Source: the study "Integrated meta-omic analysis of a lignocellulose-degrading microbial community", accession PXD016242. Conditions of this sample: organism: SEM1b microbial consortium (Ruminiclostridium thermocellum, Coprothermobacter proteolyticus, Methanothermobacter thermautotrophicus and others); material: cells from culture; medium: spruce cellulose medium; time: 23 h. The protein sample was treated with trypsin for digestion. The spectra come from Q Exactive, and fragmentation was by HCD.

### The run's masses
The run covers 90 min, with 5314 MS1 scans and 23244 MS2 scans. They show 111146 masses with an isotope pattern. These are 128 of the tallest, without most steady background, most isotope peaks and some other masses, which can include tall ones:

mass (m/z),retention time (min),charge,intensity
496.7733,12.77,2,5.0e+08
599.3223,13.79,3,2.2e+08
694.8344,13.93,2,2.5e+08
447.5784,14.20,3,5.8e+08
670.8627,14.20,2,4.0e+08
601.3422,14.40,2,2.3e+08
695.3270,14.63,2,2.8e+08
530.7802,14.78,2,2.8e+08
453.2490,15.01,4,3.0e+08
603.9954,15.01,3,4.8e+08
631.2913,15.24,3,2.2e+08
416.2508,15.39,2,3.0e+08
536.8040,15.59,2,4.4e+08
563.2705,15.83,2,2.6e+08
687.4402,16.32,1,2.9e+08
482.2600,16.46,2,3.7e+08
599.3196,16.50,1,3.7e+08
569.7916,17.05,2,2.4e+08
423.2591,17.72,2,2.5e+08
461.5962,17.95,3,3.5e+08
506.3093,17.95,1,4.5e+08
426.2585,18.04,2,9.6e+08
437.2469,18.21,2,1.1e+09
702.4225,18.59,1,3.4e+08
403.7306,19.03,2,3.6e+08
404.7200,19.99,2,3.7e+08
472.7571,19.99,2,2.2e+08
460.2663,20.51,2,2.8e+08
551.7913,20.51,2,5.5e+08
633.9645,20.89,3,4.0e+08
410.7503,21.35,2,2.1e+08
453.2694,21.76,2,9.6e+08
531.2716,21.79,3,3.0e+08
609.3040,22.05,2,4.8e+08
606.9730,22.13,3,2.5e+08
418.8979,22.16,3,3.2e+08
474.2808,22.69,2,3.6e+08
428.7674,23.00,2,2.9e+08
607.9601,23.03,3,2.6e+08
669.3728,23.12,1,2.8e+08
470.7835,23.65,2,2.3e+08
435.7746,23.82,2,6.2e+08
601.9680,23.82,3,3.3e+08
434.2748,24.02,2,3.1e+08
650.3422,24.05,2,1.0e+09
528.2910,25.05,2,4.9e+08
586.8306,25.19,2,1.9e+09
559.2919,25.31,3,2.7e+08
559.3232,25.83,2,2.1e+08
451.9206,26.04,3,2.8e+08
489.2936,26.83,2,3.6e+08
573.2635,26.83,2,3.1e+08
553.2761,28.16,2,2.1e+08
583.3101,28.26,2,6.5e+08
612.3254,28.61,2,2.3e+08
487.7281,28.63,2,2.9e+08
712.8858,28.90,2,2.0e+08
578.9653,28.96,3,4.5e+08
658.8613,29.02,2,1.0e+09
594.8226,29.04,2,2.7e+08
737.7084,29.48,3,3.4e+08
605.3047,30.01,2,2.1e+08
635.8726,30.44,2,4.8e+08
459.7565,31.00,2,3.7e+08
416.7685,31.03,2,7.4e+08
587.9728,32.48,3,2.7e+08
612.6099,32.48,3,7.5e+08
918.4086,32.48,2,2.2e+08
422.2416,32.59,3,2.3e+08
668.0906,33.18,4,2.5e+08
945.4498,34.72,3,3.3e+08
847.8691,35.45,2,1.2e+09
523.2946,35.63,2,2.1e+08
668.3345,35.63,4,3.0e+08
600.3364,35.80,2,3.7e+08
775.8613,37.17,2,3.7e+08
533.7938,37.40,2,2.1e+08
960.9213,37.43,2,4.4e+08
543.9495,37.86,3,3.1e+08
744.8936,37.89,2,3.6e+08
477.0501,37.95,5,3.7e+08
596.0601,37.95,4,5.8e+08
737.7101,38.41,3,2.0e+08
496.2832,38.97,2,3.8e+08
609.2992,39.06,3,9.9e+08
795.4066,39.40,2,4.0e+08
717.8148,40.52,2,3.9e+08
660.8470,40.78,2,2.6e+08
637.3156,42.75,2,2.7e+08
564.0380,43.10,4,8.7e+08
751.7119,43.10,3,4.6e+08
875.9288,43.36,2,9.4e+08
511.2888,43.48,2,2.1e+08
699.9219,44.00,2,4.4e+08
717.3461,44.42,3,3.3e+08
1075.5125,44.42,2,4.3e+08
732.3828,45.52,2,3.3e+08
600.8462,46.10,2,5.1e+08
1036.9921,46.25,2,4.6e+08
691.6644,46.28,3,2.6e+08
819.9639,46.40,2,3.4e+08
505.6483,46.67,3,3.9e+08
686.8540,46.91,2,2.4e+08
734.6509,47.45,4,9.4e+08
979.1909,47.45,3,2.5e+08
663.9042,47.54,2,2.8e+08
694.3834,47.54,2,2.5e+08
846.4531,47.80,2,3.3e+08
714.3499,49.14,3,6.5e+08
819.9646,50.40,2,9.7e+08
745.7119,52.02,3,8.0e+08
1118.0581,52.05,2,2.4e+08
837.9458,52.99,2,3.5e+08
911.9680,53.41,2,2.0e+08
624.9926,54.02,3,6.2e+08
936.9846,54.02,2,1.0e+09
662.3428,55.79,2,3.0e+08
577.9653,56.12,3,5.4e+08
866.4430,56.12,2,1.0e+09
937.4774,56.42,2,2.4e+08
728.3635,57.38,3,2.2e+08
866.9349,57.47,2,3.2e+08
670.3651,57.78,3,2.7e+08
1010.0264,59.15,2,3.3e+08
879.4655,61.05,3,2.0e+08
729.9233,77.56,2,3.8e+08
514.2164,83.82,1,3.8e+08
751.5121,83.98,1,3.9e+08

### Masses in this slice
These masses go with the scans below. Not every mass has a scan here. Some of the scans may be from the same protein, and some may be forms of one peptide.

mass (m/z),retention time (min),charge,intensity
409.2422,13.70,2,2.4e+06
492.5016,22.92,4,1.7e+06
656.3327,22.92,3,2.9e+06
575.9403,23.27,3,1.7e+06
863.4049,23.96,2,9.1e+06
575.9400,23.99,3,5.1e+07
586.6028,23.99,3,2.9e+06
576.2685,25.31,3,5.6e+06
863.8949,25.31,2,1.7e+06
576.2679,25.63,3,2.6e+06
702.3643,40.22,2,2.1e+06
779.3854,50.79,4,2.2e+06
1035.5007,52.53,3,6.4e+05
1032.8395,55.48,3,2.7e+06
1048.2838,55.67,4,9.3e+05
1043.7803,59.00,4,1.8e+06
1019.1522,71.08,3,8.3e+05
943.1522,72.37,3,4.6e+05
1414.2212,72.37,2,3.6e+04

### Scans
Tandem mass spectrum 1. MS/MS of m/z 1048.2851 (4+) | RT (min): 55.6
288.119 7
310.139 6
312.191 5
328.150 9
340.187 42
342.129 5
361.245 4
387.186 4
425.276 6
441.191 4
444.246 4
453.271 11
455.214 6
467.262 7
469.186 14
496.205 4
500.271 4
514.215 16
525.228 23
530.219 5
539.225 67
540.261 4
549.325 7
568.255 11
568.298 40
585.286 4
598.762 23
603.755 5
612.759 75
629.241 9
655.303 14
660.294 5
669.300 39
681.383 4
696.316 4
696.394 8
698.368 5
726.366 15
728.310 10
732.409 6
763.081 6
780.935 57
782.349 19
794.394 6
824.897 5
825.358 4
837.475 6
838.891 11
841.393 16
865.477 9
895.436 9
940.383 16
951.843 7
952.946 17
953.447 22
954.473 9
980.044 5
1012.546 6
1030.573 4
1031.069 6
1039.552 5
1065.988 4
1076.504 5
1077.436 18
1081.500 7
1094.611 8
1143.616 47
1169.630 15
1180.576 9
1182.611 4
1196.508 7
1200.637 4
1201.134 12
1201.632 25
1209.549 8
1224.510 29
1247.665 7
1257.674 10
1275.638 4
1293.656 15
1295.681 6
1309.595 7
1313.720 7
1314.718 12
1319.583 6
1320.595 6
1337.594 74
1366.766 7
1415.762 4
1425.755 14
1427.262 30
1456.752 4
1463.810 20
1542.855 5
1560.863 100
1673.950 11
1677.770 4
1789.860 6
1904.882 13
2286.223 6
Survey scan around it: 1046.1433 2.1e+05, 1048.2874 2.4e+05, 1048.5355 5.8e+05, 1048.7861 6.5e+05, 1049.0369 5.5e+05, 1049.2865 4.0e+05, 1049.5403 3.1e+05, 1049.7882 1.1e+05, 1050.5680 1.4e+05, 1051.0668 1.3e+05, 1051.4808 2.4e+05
Peak labels: no ion series assigned
Peptide: not identified

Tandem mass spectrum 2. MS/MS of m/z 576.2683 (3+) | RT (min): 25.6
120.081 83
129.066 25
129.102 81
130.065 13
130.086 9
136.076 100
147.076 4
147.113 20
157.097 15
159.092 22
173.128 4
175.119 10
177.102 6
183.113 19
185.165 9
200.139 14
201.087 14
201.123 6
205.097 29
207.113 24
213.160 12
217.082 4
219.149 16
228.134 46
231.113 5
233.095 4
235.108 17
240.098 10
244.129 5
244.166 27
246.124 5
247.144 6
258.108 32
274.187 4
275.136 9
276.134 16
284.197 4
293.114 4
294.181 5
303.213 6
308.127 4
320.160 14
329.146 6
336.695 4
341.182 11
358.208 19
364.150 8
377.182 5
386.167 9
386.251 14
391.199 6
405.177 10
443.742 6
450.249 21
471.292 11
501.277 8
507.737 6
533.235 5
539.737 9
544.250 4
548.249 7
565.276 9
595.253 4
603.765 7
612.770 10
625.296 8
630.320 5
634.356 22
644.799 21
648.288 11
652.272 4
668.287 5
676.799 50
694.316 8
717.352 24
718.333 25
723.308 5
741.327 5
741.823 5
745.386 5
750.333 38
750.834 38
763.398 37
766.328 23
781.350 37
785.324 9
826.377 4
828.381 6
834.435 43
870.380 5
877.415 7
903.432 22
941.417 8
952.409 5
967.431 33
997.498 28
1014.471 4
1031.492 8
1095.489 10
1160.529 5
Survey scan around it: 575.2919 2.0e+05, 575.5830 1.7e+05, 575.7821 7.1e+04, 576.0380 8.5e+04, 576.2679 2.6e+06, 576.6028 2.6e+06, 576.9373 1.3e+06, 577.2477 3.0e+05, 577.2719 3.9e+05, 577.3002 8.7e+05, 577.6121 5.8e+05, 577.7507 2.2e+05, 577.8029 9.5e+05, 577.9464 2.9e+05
Peak labels: imm. F 120.081, y1-18 129.102, y11^2 676.799, b3 228.134, y12^2 isotope 750.834, y12^2 750.333, y6 781.350, y7 967.431, int. GAE 258.108, y12-64^2 718.333, b2 129.066, y6-64 717.352, y7-64 903.432, imm. W 159.092, y3 450.249, y11-64^2 644.799, y1 147.113, int. FGA 276.134, y3-64 386.251, a3 200.139, y10^2 648.288, int. FGAE 405.177, y9^2 612.770, y8 1095.489, int. GAE-18 240.098, y1-17 130.086, y4 565.276, y8-17^2 539.737, int. GAEQ 386.167, y8-64 1031.492, y5 694.316, y4-64 501.277, y9-18^2 603.765, y8^2 548.249, y2 303.213, y14^2 828.381, int. AEQ 329.146, y11-17^2 668.287, y12-17^2 741.823, y5-64 630.320, y12-18^2 741.327, y9-64 1160.529
Peptide: AGVFGAEQWSEN[Deamidated]M[Oxidation]RK, 99%
Source protein: Phenylacetate-coenzyme A ligase (Cthe_0615, A3DD21, Acetivibrio thermocellus)

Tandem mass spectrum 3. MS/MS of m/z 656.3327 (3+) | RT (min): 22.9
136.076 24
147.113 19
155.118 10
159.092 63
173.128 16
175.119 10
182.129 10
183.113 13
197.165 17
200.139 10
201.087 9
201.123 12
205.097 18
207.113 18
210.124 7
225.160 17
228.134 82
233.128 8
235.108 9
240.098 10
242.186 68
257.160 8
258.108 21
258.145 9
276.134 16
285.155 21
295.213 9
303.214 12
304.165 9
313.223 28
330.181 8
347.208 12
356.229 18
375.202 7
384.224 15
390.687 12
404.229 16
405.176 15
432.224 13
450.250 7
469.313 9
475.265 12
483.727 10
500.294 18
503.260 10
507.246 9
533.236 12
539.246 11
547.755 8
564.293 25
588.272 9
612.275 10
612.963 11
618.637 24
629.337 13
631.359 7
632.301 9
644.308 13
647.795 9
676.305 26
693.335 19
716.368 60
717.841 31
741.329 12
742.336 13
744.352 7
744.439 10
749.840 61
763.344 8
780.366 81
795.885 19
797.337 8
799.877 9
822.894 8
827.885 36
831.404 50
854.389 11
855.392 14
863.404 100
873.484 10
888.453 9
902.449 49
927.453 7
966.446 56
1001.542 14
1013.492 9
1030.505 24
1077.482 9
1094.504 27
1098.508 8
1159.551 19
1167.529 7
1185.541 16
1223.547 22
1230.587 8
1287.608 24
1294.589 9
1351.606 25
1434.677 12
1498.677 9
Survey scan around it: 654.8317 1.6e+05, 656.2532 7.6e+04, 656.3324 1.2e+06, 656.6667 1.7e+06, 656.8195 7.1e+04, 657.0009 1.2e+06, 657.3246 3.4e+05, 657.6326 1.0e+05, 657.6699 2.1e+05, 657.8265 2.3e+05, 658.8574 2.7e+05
Against scan 2, the neutral mass is about 240.19 Da heavier. Shared peaks include scan 2's y1, y2 and y3.
Peak labels: y15^2 863.404, int. AGV 228.134, y6 780.366, b2 242.186, imm. W 159.092, y12^2 749.840, y6-64 716.368, y7 966.446, y15-64^2 831.404, y7-64 902.449, y14^2 827.885, y12-64^2 717.841, b3 313.223, y8 1094.504, y11^2 676.305, y4 564.293, y11 1351.606, y16^3 618.637, y8-64 1030.505, y11-64 1287.608, y9 1223.547, int. EQ 258.108, y5 693.335, y1 147.113, y14-64^2 795.885, y9-64 1159.551, int. FG 205.097, y4-64 500.294, int. KAGV 356.229, b2-17 225.160, int. FGA 276.134, int. FGAE 405.176, b10 1001.542, y11-64^2 644.308, y5-64 629.337, y2 303.214, y12-64 1434.677, y12-17^2 741.329, y6^2 390.687, y8-17^2 539.246, b9 873.484, int. KA 200.139, b8 744.439, y7^2 483.727, int. EQ-18 240.098, y9^2 612.275, int. AE 201.087, y8-17 1077.482, y12 1498.677, int. GVF 304.165, b3-18 295.213, y10 1294.589, y10^2 647.795, b5 469.313, int. KAG 257.160, y6-17 763.344, y8^2 547.755, y10-64 1230.587, y16^2 927.453, int. AGVF 375.202, y3 450.250
Peptide: LKAGVFGAEQWSENM[Oxidation]RK, 99%
Source protein: Phenylacetate-coenzyme A ligase (Cthe_0615, A3DD21, Acetivibrio thermocellus)

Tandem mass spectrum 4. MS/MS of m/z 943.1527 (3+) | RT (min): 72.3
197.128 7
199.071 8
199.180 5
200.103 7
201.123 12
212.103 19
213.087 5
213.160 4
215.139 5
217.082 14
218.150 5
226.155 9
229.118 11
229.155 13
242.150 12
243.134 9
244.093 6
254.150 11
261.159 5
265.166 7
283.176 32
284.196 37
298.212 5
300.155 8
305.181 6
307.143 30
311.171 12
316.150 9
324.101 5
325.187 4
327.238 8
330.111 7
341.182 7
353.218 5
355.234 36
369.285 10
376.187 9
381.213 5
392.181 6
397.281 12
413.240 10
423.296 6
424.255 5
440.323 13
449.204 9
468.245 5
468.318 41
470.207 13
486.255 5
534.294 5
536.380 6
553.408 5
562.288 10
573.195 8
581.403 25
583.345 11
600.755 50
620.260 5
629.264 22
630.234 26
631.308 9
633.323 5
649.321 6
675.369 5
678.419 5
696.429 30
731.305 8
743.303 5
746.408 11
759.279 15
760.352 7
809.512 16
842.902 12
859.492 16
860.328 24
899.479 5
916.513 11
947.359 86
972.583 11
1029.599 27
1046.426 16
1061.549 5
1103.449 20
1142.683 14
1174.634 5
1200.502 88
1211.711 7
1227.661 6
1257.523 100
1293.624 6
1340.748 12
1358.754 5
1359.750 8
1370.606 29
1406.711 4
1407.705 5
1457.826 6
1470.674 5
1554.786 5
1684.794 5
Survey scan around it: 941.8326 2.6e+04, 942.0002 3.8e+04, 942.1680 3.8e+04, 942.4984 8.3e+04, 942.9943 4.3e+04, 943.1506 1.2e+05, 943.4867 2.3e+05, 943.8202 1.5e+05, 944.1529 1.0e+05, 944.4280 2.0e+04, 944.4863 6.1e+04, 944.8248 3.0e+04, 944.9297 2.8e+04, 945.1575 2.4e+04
Peak labels: y11 1257.523, y10 1200.502, y7 947.359, y10^2 600.755, b5 468.318, b3 284.196, int. GIIA 355.234, y2 307.143, b7 696.429, y12 1370.606, b10 1029.599, y4 630.234, b6 581.403, y6 860.328, y11^2 629.264, y9 1103.449, int. GPG 212.103, b8 809.512, y8 1046.426, y5 759.279, int. SE 217.082, b11 1142.683, y3 470.207, a5 440.323, int. GPGV 311.171, b4 397.281, b13-18 1340.748, int. LS 201.123, int. ID 229.118, int. PGV 254.150, b9 972.583, int. IAID 413.240, a4 369.285, int. SEV 316.150, int. DIYG 449.204, b13 isotope 1359.750, int. SE-18 199.071, int. AID 300.155, b12-18 1211.711, int. PGVS 341.182, int. DIY 392.181, b14 1457.826, a6 553.408, b7-18 678.419, b13 1358.754, int. IIA 298.212, y11-18^2 620.260, int. C[Carbamidomethyl]Y 324.101, int. VI 213.160, int. IGPG 325.187
Peptide: LGIIAIDIYGLSEVIGPGVSTEC[Carbamidomethyl]YC[Carbamidomethyl]K, 99%
Source protein: Phenylacetate-coenzyme A ligase (Cthe_0615, A3DD21, Acetivibrio thermocellus)

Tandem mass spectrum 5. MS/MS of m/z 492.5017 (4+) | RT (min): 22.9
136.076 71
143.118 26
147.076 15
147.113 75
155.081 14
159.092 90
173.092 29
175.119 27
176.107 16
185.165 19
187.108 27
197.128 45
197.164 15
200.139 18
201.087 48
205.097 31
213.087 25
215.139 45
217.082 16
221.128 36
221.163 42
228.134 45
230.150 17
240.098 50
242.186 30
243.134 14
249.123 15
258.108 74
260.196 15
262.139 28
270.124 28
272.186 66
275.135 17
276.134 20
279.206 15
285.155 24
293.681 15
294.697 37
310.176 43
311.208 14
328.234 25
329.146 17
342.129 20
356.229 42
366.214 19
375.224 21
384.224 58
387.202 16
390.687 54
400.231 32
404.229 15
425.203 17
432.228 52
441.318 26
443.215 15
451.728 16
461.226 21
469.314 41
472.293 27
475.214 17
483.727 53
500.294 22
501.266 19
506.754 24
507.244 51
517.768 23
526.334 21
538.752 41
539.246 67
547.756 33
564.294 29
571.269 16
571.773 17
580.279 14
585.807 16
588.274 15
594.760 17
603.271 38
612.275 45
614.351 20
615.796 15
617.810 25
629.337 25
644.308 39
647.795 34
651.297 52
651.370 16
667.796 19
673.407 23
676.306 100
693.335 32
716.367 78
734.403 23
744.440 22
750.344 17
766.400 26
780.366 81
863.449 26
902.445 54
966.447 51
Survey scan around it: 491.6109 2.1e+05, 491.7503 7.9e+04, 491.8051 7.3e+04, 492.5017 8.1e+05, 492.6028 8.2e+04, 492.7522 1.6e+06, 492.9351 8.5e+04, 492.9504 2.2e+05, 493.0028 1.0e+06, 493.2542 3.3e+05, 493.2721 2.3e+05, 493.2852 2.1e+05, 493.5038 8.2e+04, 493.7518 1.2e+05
The same neutral mass as scan 3, at another charge and at about the same time. Recurring here: that scan's y6, y6^2, y7, y7^2, y8^2, y9^2, y10^2 and y11^2.
Peak labels: y11^2 676.306, imm. W 159.092, y6 780.366, y6-64 716.367, y1 147.113, int. GAE 258.108, y8-17^2 539.246, y7-64 902.445, y6^2 390.687, y7^2 483.727, y7 966.447, int. GAE-18 240.098, y9^2 612.275, int. AGV 228.134, int. KAGV 356.229, b5 469.314, y8-18^2 538.752, y11-64^2 644.308, y9-18^2 603.271, y10^2 647.795, y8^2 547.756, y5 693.335, b2 242.186, y4 564.294, a5 441.318, y5-64 629.337, b7 673.407, y4-64 500.294, b8 744.440, int. FGA 276.134, y11-17^2 667.796, int. AEQ 329.146, y7-17^2 475.214, y7-64^2 451.728, y10-64^2 615.796, y9-64^2 580.279
Peptide: LKAGVFGAEQWSENM[Oxidation]RK, 99%
Source protein: Phenylacetate-coenzyme A ligase (Cthe_0615, A3DD21, Acetivibrio thermocellus)

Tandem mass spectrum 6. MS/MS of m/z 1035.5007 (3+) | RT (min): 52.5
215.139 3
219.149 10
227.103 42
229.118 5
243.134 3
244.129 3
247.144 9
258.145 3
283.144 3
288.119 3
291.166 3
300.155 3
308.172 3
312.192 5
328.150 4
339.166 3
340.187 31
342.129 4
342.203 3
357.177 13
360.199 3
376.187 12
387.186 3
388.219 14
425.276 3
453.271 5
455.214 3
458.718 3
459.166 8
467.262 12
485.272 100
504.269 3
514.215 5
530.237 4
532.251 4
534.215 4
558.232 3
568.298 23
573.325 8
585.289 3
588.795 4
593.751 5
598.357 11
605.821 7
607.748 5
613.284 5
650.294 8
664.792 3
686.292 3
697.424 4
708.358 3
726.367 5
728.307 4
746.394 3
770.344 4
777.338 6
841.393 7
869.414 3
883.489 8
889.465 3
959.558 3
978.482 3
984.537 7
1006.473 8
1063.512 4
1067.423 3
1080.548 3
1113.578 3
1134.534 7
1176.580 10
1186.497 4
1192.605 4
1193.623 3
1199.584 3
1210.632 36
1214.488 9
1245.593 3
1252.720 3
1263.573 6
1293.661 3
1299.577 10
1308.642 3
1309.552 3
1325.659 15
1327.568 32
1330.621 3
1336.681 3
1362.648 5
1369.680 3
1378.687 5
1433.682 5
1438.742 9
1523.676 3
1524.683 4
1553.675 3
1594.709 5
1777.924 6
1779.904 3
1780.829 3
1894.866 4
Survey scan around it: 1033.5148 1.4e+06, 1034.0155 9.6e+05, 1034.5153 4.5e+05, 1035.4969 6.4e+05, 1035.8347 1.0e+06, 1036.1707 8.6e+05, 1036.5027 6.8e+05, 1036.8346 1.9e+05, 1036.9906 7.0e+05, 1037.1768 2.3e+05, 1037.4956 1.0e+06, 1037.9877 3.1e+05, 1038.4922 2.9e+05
Peak labels: y5 485.272, int. PE 227.103, y12 1210.632, b11 1327.568, int. IPE 340.187, int. PEIID 568.298, y13 1325.659, y4 388.219, int. VQE 357.177, y5-18 467.262, y6 598.357, a11 1299.577, b10 1214.488, y14 1438.742, y9 883.489, b4 459.166, y10 984.537, y12^2 605.821, y17 1777.924, b13^2 777.338, int. IPEI 453.271, int. ID 229.118, int. PETGE 514.215, b10^2 607.748, int. PETGEV 613.284, int. PET 328.150, a10 1186.497, a5 530.237, b9^2 534.215, y7 697.424, int. DPE 342.129, b16 1894.866, b6 686.292, int. EI 243.134, y11 1113.578, int. IDPE 455.214, int. EI-28 215.139, int. TGEV 387.186, int. GLH 308.172, int. IID 342.203, b13 1553.675, y3 291.166, b9 1067.423, y17^2 889.465, int. PPGS 339.166, b5 558.232, y13-17 1308.642, int. ETG 288.119
Peptide: C[Trioxidation]GLHVQEDHFIPEIIDPETGEVLPPGSK, 85%
Source protein: Phenylacetate-coenzyme A ligase (Cthe_0615, A3DD21, Acetivibrio thermocellus)

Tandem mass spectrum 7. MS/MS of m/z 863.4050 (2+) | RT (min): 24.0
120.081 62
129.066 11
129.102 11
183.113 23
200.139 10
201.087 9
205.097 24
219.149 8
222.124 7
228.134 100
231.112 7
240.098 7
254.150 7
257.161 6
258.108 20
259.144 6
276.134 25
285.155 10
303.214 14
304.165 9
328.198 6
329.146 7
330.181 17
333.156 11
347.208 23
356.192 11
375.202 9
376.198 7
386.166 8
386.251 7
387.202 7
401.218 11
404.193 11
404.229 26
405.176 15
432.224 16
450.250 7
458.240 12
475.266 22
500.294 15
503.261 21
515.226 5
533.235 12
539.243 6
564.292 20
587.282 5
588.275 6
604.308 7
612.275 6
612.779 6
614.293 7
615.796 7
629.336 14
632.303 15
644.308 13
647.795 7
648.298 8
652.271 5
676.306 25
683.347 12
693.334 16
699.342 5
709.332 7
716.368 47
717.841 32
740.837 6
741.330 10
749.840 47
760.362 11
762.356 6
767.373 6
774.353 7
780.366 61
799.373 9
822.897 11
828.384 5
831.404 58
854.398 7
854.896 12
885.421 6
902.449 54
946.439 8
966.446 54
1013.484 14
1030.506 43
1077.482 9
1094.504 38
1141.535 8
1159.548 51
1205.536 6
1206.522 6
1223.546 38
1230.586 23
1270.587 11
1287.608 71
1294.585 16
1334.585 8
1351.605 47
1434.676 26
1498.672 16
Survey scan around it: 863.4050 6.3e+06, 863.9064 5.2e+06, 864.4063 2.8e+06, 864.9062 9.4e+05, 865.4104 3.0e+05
Relative to scan 2, this peptide measures about 0.99 Da lighter. The peaks in common include that scan's b2, b3, y2 and y3. Shifted by that mass: scan 2's y4 to 564.292, y5 to 693.334, y6 to 780.366, y7 to 966.446, y8 to 1094.504.
Peak labels: b3 228.134, y11-64 1287.608, imm. F 120.081, y6 780.366, precursor-64^2 831.404, y7 966.446, y7-64 902.449, y9-64 1159.548, y11 1351.605, y12^2 749.840, y6-64 716.368, y8-64 1030.506, y9 1223.546, y8 1094.504, y12-64^2 717.841, y12-64 1434.676, a5 404.229, y11^2 676.306, int. FGA 276.134, int. FG 205.097, y10-64 1230.586, a4 347.208, a6 475.266, b6 503.261, y4 564.292, int. EQ 258.108, y10 1294.585, b5 432.224, y5 693.334, y12 1498.672, y4-64 500.294, int. FGAE 405.176, b7 632.303, y5-64 629.336, y2 303.214, y11-64^2 644.308, precursor-17^2 854.896, b2 129.066, y1-18 129.102, b8 760.362, y12-17^2 741.330, a3 200.139, y8-17 1077.482, int. AE 201.087, int. GVF 304.165, b4 375.202, y13^2 799.373, int. GAEQ 386.166, y10^2 isotope 648.298, y11-17 1334.585, b9 946.439, a7 604.308, y10-64^2 615.796, y3 450.250, b7-18 614.293, y10^2 647.795, int. AEQ 329.146, precursor-18^2 854.398, int. EQ-18 240.098, y3-64 386.251, y9-18 1205.536, y8-17^2 539.243, y9-17 1206.522, y9^2 isotope 612.779, y6-18 762.356, y12-18^2 740.837, y13-64^2 767.373, y9^2 612.275, int. AEQW 515.226
Peptide: AGVFGAEQWSENM[Oxidation]RK, 99%
Source protein: Phenylacetate-coenzyme A ligase (Cthe_0615, A3DD21, Acetivibrio thermocellus)

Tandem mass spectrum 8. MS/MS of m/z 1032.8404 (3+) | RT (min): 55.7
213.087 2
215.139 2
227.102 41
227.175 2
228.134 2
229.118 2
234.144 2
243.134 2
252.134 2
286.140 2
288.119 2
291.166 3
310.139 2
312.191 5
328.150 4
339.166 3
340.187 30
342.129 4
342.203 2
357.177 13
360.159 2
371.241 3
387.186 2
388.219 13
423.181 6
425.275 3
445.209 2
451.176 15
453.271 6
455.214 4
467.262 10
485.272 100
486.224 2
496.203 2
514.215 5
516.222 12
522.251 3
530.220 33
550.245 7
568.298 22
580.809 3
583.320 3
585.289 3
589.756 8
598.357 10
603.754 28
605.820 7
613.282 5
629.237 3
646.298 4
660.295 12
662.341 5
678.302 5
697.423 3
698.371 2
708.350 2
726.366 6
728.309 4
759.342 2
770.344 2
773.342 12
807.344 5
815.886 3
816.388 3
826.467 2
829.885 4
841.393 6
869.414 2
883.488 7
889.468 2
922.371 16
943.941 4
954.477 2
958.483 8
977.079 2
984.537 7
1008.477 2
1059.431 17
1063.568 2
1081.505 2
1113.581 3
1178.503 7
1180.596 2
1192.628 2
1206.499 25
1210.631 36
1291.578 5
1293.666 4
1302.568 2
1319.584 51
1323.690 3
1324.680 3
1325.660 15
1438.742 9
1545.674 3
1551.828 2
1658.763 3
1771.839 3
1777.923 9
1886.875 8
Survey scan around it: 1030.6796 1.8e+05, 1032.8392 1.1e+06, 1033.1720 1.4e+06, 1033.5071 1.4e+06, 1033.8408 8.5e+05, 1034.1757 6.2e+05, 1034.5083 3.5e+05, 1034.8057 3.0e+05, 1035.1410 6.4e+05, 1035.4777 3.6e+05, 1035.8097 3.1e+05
Compared with scan 6, this peptide measures about 7.98 Da lighter. Recurring here: scan 6's y10, y11, y12, y12^2, y13, y14, y17 and y17^2. Shifted by that mass, divided by the ion's charge: scan 6's b4 to 451.176, b5 to 550.245, b6 to 678.302, b9 to 1059.431, b9^2 to 530.220.
Peak labels: y5 485.272, b11 1319.584, int. PE 227.102, y12 1210.631, b9^2 530.220, int. IPE 340.187, b10^2 603.754, b10 1206.499, int. PEIID 568.298, b9 1059.431, b8 922.371, b4 451.176, y13 1325.660, y4 388.219, int. VQE 357.177, b11^2 660.295, b13^2 773.342, y6 598.357, y5-18 467.262, y17 1777.923, y14 1438.742, b16 1886.875, y10 984.537, b5 550.245, y12^2 605.820, y9 883.488, a10 1178.503, int. IPEI 453.271, a4 423.181, int. PETGEV 613.282, b6 678.302, int. PETGE 514.215, b7 807.344, b16^2 943.941, int. PET 328.150, int. IDPE 455.214, b14^2 829.885, int. DPE 342.129, y7 697.423, b14 1658.763, b13 1545.674, b15 1771.839, int. PPGS 339.166, y11 1113.581, a5 522.251, y3 291.166, int. DP 213.087, int. ID 229.118, y15 1551.828, y17^2 889.468, int. EI-28 215.139, y12-18 1192.628, int. EI 243.134, int. GEV 286.140, int. PPG 252.134, int. PET-18 310.139, int. ETG 288.119, int. IID 342.203, int. TGEV 387.186, y8 826.467, int. VQ 228.134, b11-17 1302.568, int. II 227.175, y2 234.144
Peptide: C[Pyro-carbamidomethyl]GLHVQEDHFIPEIIDPETGEVLPPGSK, 70%
Source protein: Phenylacetate-coenzyme A ligase (Cthe_0615, A3DD21, Acetivibrio thermocellus), if the peptide is right

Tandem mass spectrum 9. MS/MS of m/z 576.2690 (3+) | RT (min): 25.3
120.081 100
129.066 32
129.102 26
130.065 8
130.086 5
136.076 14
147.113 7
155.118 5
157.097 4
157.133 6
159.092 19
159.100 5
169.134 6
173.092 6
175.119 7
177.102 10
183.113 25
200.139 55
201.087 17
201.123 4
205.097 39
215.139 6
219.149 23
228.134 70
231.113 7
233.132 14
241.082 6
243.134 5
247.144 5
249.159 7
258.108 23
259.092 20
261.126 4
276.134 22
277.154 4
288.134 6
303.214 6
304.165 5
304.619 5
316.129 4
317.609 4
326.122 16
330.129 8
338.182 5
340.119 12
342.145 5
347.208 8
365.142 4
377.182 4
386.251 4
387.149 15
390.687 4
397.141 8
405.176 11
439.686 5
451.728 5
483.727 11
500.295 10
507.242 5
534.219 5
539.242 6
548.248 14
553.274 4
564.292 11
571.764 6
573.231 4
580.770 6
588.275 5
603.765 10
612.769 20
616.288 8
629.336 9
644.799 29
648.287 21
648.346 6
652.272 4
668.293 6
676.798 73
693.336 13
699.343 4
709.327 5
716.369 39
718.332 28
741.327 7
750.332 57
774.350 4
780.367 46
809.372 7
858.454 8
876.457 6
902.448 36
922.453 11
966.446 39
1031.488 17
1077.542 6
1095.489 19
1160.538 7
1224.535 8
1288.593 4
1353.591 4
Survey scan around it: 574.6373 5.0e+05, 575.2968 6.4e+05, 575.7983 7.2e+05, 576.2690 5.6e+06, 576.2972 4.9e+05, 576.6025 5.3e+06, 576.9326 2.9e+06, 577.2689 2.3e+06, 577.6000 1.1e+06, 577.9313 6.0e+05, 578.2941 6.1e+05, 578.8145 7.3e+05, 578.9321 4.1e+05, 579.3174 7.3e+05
Same precursor as scan 2 and at about the same time. A modification may sit on another residue here, which would move the fragments between the two sites. Shared peaks include that scan's y1, y2, y8, y8^2, y9^2, y10^2, y11^2 and y12^2.
Peak labels: imm. F 120.081, y11^2 676.798, b3 228.134, y12^2 750.332, a3 200.139, y6 780.367, int. FG 205.097, y7 966.446, y6-64 716.369, y7-64 902.448, b2 129.066, y11-64^2 644.799, y12-64^2 718.332, y1-18 129.102, int. VF-28 219.149, int. GAE 258.108, int. FGA 276.134, y10^2 648.287, int. EQ[Deamidated] 259.092, y9^2 612.769, imm. W 159.092, y8 1095.489, int. AE 201.087, y8-64 1031.488, int. GAEQ[Deamidated] 387.149, y8^2 548.248, y5 693.336, y7^2 483.727, y4 564.292, int. FGAE 405.176, y4-64 500.295, int. FG-28 177.102, y9-18^2 603.765, y5-64 629.336, y9 1224.535, y10-64^2 616.288, int. AEQ[Deamidated] 330.129, y9-64 1160.538, y1 147.113, y12-18^2 741.327, y9-64^2 580.770, y2 303.214, int. EQ[Deamidated]-18 241.082, int. AE-28 173.092, int. Q[Deamidated]W-28 288.134, y8-18^2 539.242, y7-64^2 451.728, int. VF 247.144, y1-17 130.086, int. GVF 304.165, int. GV 157.097, y3-64 386.251, y11-64 1288.593, int. Q[Deamidated]W 316.129, y6^2 390.687
Peptide: AGVFGAEQ[Deamidated]WSENM[Oxidation]RK, 99%
Source protein: Phenylacetate-coenzyme A ligase (Cthe_0615, A3DD21, Acetivibrio thermocellus)

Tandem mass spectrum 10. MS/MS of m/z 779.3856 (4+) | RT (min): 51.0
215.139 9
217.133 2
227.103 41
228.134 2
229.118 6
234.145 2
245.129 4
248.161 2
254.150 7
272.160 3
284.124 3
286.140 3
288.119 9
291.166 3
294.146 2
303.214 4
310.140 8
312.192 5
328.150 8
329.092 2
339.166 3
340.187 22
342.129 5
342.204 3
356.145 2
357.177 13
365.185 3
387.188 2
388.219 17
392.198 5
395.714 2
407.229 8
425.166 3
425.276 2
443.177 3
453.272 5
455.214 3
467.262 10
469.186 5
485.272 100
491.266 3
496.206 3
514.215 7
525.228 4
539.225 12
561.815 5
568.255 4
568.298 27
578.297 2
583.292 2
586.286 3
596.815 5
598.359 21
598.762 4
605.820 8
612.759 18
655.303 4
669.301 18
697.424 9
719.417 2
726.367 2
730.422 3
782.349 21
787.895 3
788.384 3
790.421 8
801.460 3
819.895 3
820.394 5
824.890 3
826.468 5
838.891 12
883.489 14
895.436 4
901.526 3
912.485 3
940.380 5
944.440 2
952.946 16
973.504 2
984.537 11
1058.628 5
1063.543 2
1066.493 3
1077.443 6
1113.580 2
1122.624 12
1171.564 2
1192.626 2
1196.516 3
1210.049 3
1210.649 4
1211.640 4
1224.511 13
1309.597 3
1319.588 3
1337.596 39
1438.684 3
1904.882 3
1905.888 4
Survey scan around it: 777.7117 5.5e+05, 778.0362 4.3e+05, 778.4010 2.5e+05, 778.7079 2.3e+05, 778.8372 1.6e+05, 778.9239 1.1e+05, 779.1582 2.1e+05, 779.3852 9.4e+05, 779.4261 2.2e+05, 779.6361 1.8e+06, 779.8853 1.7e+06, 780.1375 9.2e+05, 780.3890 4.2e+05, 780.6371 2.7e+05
Peak labels: no ion series assigned
Peptide: no reliable match

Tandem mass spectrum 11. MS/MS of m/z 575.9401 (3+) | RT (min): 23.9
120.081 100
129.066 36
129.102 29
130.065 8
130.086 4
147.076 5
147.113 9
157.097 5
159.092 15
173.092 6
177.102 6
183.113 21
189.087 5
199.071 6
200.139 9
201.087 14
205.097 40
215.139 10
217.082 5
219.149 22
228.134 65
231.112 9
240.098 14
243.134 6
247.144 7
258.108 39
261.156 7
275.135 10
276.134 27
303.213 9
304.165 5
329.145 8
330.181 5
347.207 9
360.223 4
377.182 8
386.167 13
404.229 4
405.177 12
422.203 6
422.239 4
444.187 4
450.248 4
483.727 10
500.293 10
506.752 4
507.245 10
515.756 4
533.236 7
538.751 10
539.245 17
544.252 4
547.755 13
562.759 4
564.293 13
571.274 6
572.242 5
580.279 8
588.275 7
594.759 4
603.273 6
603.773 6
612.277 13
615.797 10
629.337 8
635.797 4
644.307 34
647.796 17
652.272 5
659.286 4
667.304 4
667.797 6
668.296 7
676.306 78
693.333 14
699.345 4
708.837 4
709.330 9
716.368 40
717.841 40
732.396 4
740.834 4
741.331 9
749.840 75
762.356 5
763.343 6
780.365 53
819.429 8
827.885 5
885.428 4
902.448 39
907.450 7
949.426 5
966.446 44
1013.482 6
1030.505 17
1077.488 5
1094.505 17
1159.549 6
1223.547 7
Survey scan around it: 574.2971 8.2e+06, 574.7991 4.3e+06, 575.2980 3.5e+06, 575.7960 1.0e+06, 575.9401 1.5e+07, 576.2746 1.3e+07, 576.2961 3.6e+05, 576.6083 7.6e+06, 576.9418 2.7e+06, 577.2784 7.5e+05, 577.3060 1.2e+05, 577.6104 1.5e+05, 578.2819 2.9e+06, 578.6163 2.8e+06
The same neutral mass as scan 7, in a different charge state and at about the same time. Shared peaks include scan 7's y6, y7, y8, y9, y9^2, y10^2, y11^2 and y12^2.
Peak labels: imm. F 120.081, y11^2 676.306, y12^2 749.840, b3 228.134, y6 780.365, y7 966.446, int. FG 205.097, y12-64^2 717.841, y6-64 716.368, int. EQ 258.108, y7-64 902.448, b2 129.066, y11-64^2 644.307, y1-18 129.102, int. FGA 276.134, int. VF-28 219.149, y8-17^2 539.245, y8-64 1030.505, y10^2 647.796, y8 1094.505, imm. W 159.092, y5 693.333, int. AE 201.087, int. EQ-18 240.098, y4 564.293, int. GAEQ 386.167, y9^2 612.277, y8^2 547.755, int. FGAE 405.177, y8-18^2 538.751, y7^2 483.727, y4-64 500.293, y10-64^2 615.797, a3 200.139, y1 147.113, y12-17^2 741.331, y2 303.213, int. AEQ 329.145, y5-64 629.337, y9-64^2 580.279, y11-17^2 isotope 668.296, int. VF 247.144, y9 1223.547, int. FG-28 177.102, y9-18^2 isotope 603.773, y11-17^2 667.797, int. SE-18 199.071, y9-64 1159.549, y9-18^2 603.273, y6-17 763.343, int. AE-28 173.092, int. GVF 304.165, int. SE 217.082, y14^2 827.885, y7-17 949.426, y6-18 762.356, int. GV 157.097, int. SE-28 189.087, y12-18^2 740.834, y11-18^2 667.304, y1-17 130.086, int. EQW 444.187, y3 450.248, y8-64^2 515.756
Peptide: AGVFGAEQWSENM[Oxidation]RK, 99%
Source protein: Phenylacetate-coenzyme A ligase (Cthe_0615, A3DD21, Acetivibrio thermocellus)

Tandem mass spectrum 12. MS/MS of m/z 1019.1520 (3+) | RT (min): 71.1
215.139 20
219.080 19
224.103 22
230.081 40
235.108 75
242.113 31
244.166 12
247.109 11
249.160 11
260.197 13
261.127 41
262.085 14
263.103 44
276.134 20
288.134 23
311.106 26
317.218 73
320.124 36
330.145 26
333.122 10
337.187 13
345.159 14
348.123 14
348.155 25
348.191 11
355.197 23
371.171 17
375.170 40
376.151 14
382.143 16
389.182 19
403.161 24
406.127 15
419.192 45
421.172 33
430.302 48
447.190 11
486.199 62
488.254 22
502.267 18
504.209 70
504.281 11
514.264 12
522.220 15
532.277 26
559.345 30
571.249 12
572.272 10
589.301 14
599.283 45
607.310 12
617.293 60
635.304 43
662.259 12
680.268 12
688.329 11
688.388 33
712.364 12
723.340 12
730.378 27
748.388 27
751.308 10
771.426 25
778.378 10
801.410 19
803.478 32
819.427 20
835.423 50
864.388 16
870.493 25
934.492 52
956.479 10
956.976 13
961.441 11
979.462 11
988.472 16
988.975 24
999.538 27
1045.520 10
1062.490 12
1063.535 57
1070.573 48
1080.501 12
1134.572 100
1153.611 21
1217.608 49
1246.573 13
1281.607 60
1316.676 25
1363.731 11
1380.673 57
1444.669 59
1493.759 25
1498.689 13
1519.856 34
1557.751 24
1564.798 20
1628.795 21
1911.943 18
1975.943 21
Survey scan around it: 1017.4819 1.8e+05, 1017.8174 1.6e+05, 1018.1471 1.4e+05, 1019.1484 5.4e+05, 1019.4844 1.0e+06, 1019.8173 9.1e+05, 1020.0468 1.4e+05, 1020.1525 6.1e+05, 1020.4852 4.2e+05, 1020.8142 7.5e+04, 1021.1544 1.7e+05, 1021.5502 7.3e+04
Peak labels: y10 1134.572, a2 235.108, y3 317.218, b5-18 504.209, b6-18 617.293, y11 1281.607, y12 1444.669, y12-64 1380.673, y9 1063.535, y8 934.492, y7 835.423, y11-64 1217.608, y4 430.302, y10-64 1070.573, int. PSYA 419.192, b2 263.103, b6 635.304, b3 320.124, y6 688.388, b4 421.172, y5 559.345, b7-18 730.378, y9-64 999.538, b7 748.388, int. PSY-18 330.145, int. PSYAL 532.277, int. YM[Oxidation] 311.106, y7-64 771.426, int. PSY 348.155, y8-64 870.493, y13-64 1493.759, y13 1557.751, b4-18 403.161, y17^2 isotope 988.975, y17 1975.943, y14 1628.795, y14-64 1564.798, b8 819.427, int. TI 215.139, int. M[Oxidation]A 219.080, b8-18 801.410, y17-64 1911.943, int. YM[Oxidation]A 382.143, y17^2 988.472, b5 522.220, int. M[Oxidation]EE 406.127, int. LAC[Carbamidomethyl] 345.159, int. M[Oxidation]AE 348.123, int. C[Carbamidomethyl]T 262.085, int. EVM[Oxidation] 376.151, b14 1498.689, y17-64^2 isotope 956.976, b12-18 1246.573, y2 260.197, b10 1080.501, a6 607.310, b10-18 1062.490, int. YAL 348.191, b9 979.462, int. M[Oxidation]AEV 447.190, b9-18 961.441, int. AC[Carbamidomethyl]T 333.122, y17-64^2 956.479, y9-18 1045.520
Peptide: DFGTTILAC[Carbamidomethyl]TPSYALYM[Oxidation]AEVM[Oxidation]EELGIK, 99%
Source protein: Phenylacetate-coenzyme A ligase (Cthe_0615, A3DD21, Acetivibrio thermocellus)

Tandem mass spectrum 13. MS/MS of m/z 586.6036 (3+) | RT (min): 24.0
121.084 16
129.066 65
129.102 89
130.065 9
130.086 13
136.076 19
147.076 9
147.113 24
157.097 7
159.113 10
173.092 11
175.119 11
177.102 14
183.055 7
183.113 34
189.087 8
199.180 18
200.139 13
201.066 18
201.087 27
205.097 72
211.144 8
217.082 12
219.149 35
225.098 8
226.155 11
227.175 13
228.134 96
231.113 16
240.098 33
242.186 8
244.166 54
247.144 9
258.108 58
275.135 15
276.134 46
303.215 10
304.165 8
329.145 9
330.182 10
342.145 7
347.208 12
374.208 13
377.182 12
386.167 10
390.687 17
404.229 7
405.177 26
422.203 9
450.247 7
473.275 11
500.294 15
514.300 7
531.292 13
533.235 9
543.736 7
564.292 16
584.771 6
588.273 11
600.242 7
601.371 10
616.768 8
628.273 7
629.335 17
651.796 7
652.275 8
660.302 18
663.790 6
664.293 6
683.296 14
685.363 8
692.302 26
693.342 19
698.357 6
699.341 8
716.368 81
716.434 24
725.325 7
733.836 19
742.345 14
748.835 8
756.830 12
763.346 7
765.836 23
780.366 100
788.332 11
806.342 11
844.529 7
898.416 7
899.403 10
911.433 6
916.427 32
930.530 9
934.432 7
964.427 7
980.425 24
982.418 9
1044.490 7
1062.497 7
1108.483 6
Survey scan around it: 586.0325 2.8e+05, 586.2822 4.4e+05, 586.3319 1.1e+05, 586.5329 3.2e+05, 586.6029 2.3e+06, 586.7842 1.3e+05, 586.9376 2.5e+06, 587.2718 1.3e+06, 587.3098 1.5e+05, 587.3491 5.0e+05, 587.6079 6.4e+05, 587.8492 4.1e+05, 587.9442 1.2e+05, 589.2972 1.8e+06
Against scan 11, this peptide measures about 31.99 Da heavier. Shared peaks include scan 11's b2, b3, y1, y2, y3, y4 and y6. Moved by the same mass, divided by the ion's charge: scan 11's y9^2 to 628.273, y10^2 to 663.790, y11^2 to 692.302, y12^2 to 765.836.
Peak labels: y6 780.366, b3 228.134, y1-18 129.102, y6-64 716.368, b2 129.066, int. GAE 258.108, int. FGA 276.134, int. GAE-18 240.098, int. FGAE 405.177, y11^2 692.302, y7-18 980.425, y1 147.113, y12^2 765.836, y12-64^2 733.836, y11-64^2 660.302, y6^2 390.687, y5-64 629.335, y4 564.292, y4-64 500.294, y11-18^2 683.296, b8-18 742.345, a3 200.139, y1-17 130.086, y12-18^2 756.830, b14^2 806.342, y2 303.215, int. GAEQ 386.167, int. AEQ 329.145, int. GVF 304.165, y3 450.247, y8-64 1062.497, y9^2 628.273, y6-17 763.346, y7-64 934.432, y10^2 isotope 664.293, y8-18 1108.483, y10^2 663.790
Peptide: AGVFGAEQW[Dioxidation]SENM[Oxidation]RK, 90%
Source protein: Phenylacetate-coenzyme A ligase (Cthe_0615, A3DD21, Acetivibrio thermocellus)

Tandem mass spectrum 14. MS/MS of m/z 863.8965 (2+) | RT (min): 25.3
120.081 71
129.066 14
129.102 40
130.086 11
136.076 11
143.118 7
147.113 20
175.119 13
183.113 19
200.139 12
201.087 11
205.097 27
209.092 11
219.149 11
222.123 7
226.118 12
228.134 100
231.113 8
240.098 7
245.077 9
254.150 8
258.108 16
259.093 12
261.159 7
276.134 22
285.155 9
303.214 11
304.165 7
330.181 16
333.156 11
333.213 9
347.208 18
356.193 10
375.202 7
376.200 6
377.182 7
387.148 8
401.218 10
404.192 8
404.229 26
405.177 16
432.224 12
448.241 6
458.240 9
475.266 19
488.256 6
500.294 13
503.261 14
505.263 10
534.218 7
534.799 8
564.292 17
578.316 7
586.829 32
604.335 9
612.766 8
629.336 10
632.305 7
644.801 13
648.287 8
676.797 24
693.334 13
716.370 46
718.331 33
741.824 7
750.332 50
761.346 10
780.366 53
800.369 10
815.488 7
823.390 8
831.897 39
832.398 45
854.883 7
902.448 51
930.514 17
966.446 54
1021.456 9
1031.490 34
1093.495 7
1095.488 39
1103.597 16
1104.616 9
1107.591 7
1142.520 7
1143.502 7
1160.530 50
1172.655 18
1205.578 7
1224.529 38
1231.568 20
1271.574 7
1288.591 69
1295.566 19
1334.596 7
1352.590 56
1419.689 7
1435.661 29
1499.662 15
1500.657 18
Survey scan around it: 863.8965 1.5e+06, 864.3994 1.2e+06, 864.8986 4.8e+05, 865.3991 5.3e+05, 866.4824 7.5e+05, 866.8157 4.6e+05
The same neutral mass as scan 2, at another charge and at about the same time. A modification may sit on another residue here, which would move the fragments between the two sites. Recurring here: scan 2's b3, y1, y2, y8, y9^2, y10^2, y11^2 and y12^2.
Peak labels: b3 228.134, imm. F 120.081, y11-64 1288.591, y11 1352.590, y7 966.446, y6 780.366, y7-64 902.448, y9-64 1160.530, y12^2 750.332, y6-64 716.370, precursor-64^2 isotope 832.398, y1-18 129.102, y8 1095.488, precursor-64^2 831.897, y9 1224.529, y8-64 1031.490, y12-64^2 718.331, y12-64 1435.661, a5 404.229, y11^2 676.797, int. FGA 276.134, y10-64 1231.568, y1 147.113, y10 1295.566, a6 475.266, a4 347.208, y12 isotope 1500.657, y4 564.292, int. GAE 258.108, int. FGAE 405.177, y12 1499.662, b2 129.066, b6 503.261, y11-64^2 644.801, y5 693.334, y4-64 500.294, a3 200.139, b5 432.224, y2 303.214, y1-17 130.086, b8 761.346, y5-64 629.336, y9^2 612.766, y10^2 648.287, int. GAEQ[Deamidated] 387.148, b4 375.202, int. GVF 304.165, int. GAE-18 240.098, b7 632.305, precursor-18^2 854.883, y12-17^2 741.824
Peptide: AGVFGAEQ[Deamidated]WSENM[Oxidation]RK, 99%
Source protein: Phenylacetate-coenzyme A ligase (Cthe_0615, A3DD21, Acetivibrio thermocellus)

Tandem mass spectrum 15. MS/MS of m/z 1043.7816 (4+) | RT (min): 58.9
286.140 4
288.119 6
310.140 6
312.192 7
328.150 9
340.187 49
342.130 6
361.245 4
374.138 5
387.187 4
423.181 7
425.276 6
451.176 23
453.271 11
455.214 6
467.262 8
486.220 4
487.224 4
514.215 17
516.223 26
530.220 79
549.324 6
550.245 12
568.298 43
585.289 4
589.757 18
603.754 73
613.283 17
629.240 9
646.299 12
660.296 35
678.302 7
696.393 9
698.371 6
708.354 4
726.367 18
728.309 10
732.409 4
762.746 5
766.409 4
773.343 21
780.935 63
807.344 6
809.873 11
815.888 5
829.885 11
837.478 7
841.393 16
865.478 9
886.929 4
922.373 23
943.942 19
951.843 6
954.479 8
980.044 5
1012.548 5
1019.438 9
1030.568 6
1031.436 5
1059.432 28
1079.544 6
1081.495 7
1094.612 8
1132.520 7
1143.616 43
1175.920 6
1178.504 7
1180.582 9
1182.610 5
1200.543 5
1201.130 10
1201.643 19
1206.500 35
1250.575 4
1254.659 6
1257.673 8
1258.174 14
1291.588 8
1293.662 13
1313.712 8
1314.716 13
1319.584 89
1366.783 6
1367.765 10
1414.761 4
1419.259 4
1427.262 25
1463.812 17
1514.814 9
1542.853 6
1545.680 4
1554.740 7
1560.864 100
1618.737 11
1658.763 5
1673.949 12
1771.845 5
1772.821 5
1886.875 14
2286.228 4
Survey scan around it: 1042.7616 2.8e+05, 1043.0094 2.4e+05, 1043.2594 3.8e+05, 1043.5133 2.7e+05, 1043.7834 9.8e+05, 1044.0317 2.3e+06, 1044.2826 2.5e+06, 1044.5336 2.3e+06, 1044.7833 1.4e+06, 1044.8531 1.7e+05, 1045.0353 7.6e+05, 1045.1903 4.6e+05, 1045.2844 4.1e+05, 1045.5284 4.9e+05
Peak labels: y15 1560.864, b11 1319.584, b9^2 530.220, b10^2 603.754, y15^2 780.935, y6-17^2 340.187, int. PEIID 568.298, y22^2 1143.616, b10 1206.500, b11^2 660.296, b9 1059.432, y27^2 1427.262, b8 922.373, b4 451.176, b13^2 773.343, b16^2 943.942, int. PETGEV 613.283, y14 1463.812, int. PETGE 514.215, y24^2 isotope 1258.174, b16 1886.875, y16 1673.949, b5 550.245, int. IPEI 453.271, b14^2 829.885, y23^2 1201.130, int. PET 328.150, y6 696.393, y24^2 1257.673, a11 1291.588, int. PPGSK 467.262, y10 1094.612, a10 1178.504, a4 423.181, b6 678.302, y16^2 837.478, y27^3 951.843, y15-18 1542.853, y20^2 1030.568, b7 807.344, int. IDPE 455.214, y5 549.324, int. DPE 342.130, int. PET-18 310.140, int. ETG 288.119, b14 1658.763, a9 1031.436, y22^3 762.746, b21^2 1200.543, y19^2 980.044, b15 1771.845, y3 361.245, y14^2 732.409, int. GEV 286.140, int. TGEV 387.187, b13 1545.680, y22 2286.228
Peptide: C[Pyro-carbamidomethyl]GLHVQEDHFIPEIIDPETGEVLPPGSKGELVFSTITK, 70%
Source protein: Phenylacetate-coenzyme A ligase (Cthe_0615, A3DD21, Acetivibrio thermocellus), if the peptide is right

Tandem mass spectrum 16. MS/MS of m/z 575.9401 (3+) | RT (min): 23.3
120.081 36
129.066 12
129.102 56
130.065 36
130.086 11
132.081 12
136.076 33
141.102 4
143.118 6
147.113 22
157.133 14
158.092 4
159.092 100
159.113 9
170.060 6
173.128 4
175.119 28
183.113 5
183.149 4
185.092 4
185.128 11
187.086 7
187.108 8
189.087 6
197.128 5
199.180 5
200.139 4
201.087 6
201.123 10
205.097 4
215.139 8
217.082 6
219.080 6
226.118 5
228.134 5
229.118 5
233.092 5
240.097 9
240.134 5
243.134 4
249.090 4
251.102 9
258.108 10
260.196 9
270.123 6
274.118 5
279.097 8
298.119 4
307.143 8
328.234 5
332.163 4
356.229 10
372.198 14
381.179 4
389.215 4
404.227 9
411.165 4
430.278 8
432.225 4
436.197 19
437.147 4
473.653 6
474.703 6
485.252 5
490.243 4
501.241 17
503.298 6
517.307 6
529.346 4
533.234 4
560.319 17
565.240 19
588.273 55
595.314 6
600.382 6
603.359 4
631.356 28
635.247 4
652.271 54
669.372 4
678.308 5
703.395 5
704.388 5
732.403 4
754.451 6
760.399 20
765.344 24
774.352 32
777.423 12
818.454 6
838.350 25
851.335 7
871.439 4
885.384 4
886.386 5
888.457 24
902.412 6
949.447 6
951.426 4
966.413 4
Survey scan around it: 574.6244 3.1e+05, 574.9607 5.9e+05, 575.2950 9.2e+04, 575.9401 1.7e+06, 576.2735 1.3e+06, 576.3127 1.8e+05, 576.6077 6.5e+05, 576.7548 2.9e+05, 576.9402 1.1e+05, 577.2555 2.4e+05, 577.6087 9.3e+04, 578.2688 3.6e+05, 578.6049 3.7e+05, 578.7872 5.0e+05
Peak labels: imm. W 159.092, y5-64 588.273, y5 652.271, b3-18^2 120.081, y6-64 774.352, y1 175.119, b7 631.356, y6 838.350, b9 888.457, b8 760.399, y4 565.240, y3 436.197, y4-64 501.241, b6 560.319, y3-64 372.198, int. GAE 258.108, b4 356.229, int. GAE-18 240.097, y7-64 902.412, y7-18^2 474.703, b5 503.298, int. AGV 228.134, y4-18^2 274.118, a4 328.234, b3-17 240.134, b2-17 183.113, y7 966.413, a7 603.359, y6-17^2 411.165, y5-17 635.247, b2 200.139, a8 732.403, y1-17 158.092
Peptide: KAGVFGAEQWSENM[Oxidation]R, 99%
Source protein: Phenylacetate-coenzyme A ligase (Cthe_0615, A3DD21, Acetivibrio thermocellus)

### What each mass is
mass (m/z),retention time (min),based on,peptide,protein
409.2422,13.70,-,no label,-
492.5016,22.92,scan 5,LKAGVFGAEQWSENM[Oxidation]RK,Phenylacetate-coenzyme A ligase (A3DD21)
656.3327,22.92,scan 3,LKAGVFGAEQWSENM[Oxidation]RK,Phenylacetate-coenzyme A ligase (A3DD21)
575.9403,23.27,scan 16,KAGVFGAEQWSENM[Oxidation]R,Phenylacetate-coenzyme A ligase (A3DD21)
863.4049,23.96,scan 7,AGVFGAEQWSENM[Oxidation]RK,Phenylacetate-coenzyme A ligase (A3DD21)
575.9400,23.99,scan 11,AGVFGAEQWSENM[Oxidation]RK,Phenylacetate-coenzyme A ligase (A3DD21)
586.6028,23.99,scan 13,AGVFGAEQW[Dioxidation]SENM[Oxidation]RK,Phenylacetate-coenzyme A ligase (A3DD21)
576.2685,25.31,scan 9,AGVFGAEQ[Deamidated]WSENM[Oxidation]RK,Phenylacetate-coenzyme A ligase (A3DD21)
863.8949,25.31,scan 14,AGVFGAEQ[Deamidated]WSENM[Oxidation]RK,Phenylacetate-coenzyme A ligase (A3DD21)
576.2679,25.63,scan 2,AGVFGAEQWSEN[Deamidated]M[Oxidation]RK,Phenylacetate-coenzyme A ligase (A3DD21)
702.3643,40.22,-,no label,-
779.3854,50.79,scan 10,no label,-
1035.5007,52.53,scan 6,C[Trioxidation]GLHVQEDHFIPEIIDPETGEVLPPGSK,Phenylacetate-coenzyme A ligase (A3DD21)
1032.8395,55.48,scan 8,C[Pyro-carbamidomethyl]GLHVQEDHFIPEIIDPETGEVLPPGSK (uncertain),"Phenylacetate-coenzyme A ligase (A3DD21), if the peptide is right"
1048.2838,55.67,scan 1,no label,-
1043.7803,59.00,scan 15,C[Pyro-carbamidomethyl]GLHVQEDHFIPEIIDPETGEVLPPGSKGELVFSTITK (uncertain),"Phenylacetate-coenzyme A ligase (A3DD21), if the peptide is right"
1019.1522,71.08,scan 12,DFGTTILAC[Carbamidomethyl]TPSYALYM[Oxidation]AEVM[Oxidation]EELGIK,Phenylacetate-coenzyme A ligase (A3DD21)
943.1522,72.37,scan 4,LGIIAIDIYGLSEVIGPGVSTEC[Carbamidomethyl]YC[Carbamidomethyl]K,Phenylacetate-coenzyme A ligase (A3DD21)
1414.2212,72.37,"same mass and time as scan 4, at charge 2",LGIIAIDIYGLSEVIGPGVSTEC[Carbamidomethyl]YC[Carbamidomethyl]K,Phenylacetate-coenzyme A ligase (A3DD21)

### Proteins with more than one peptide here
- Scans 2, 3, 4, 5, 6, 7, 9, 11, 12, 13, 14 and 16: 6 peptides of Phenylacetate-coenzyme A ligase (Cthe_0615, A3DD21, Acetivibrio thermocellus). These scans cover residues 173-199, 205-221 and 227-280 of its 433 residues. Scans 8 and 15 may belong here too.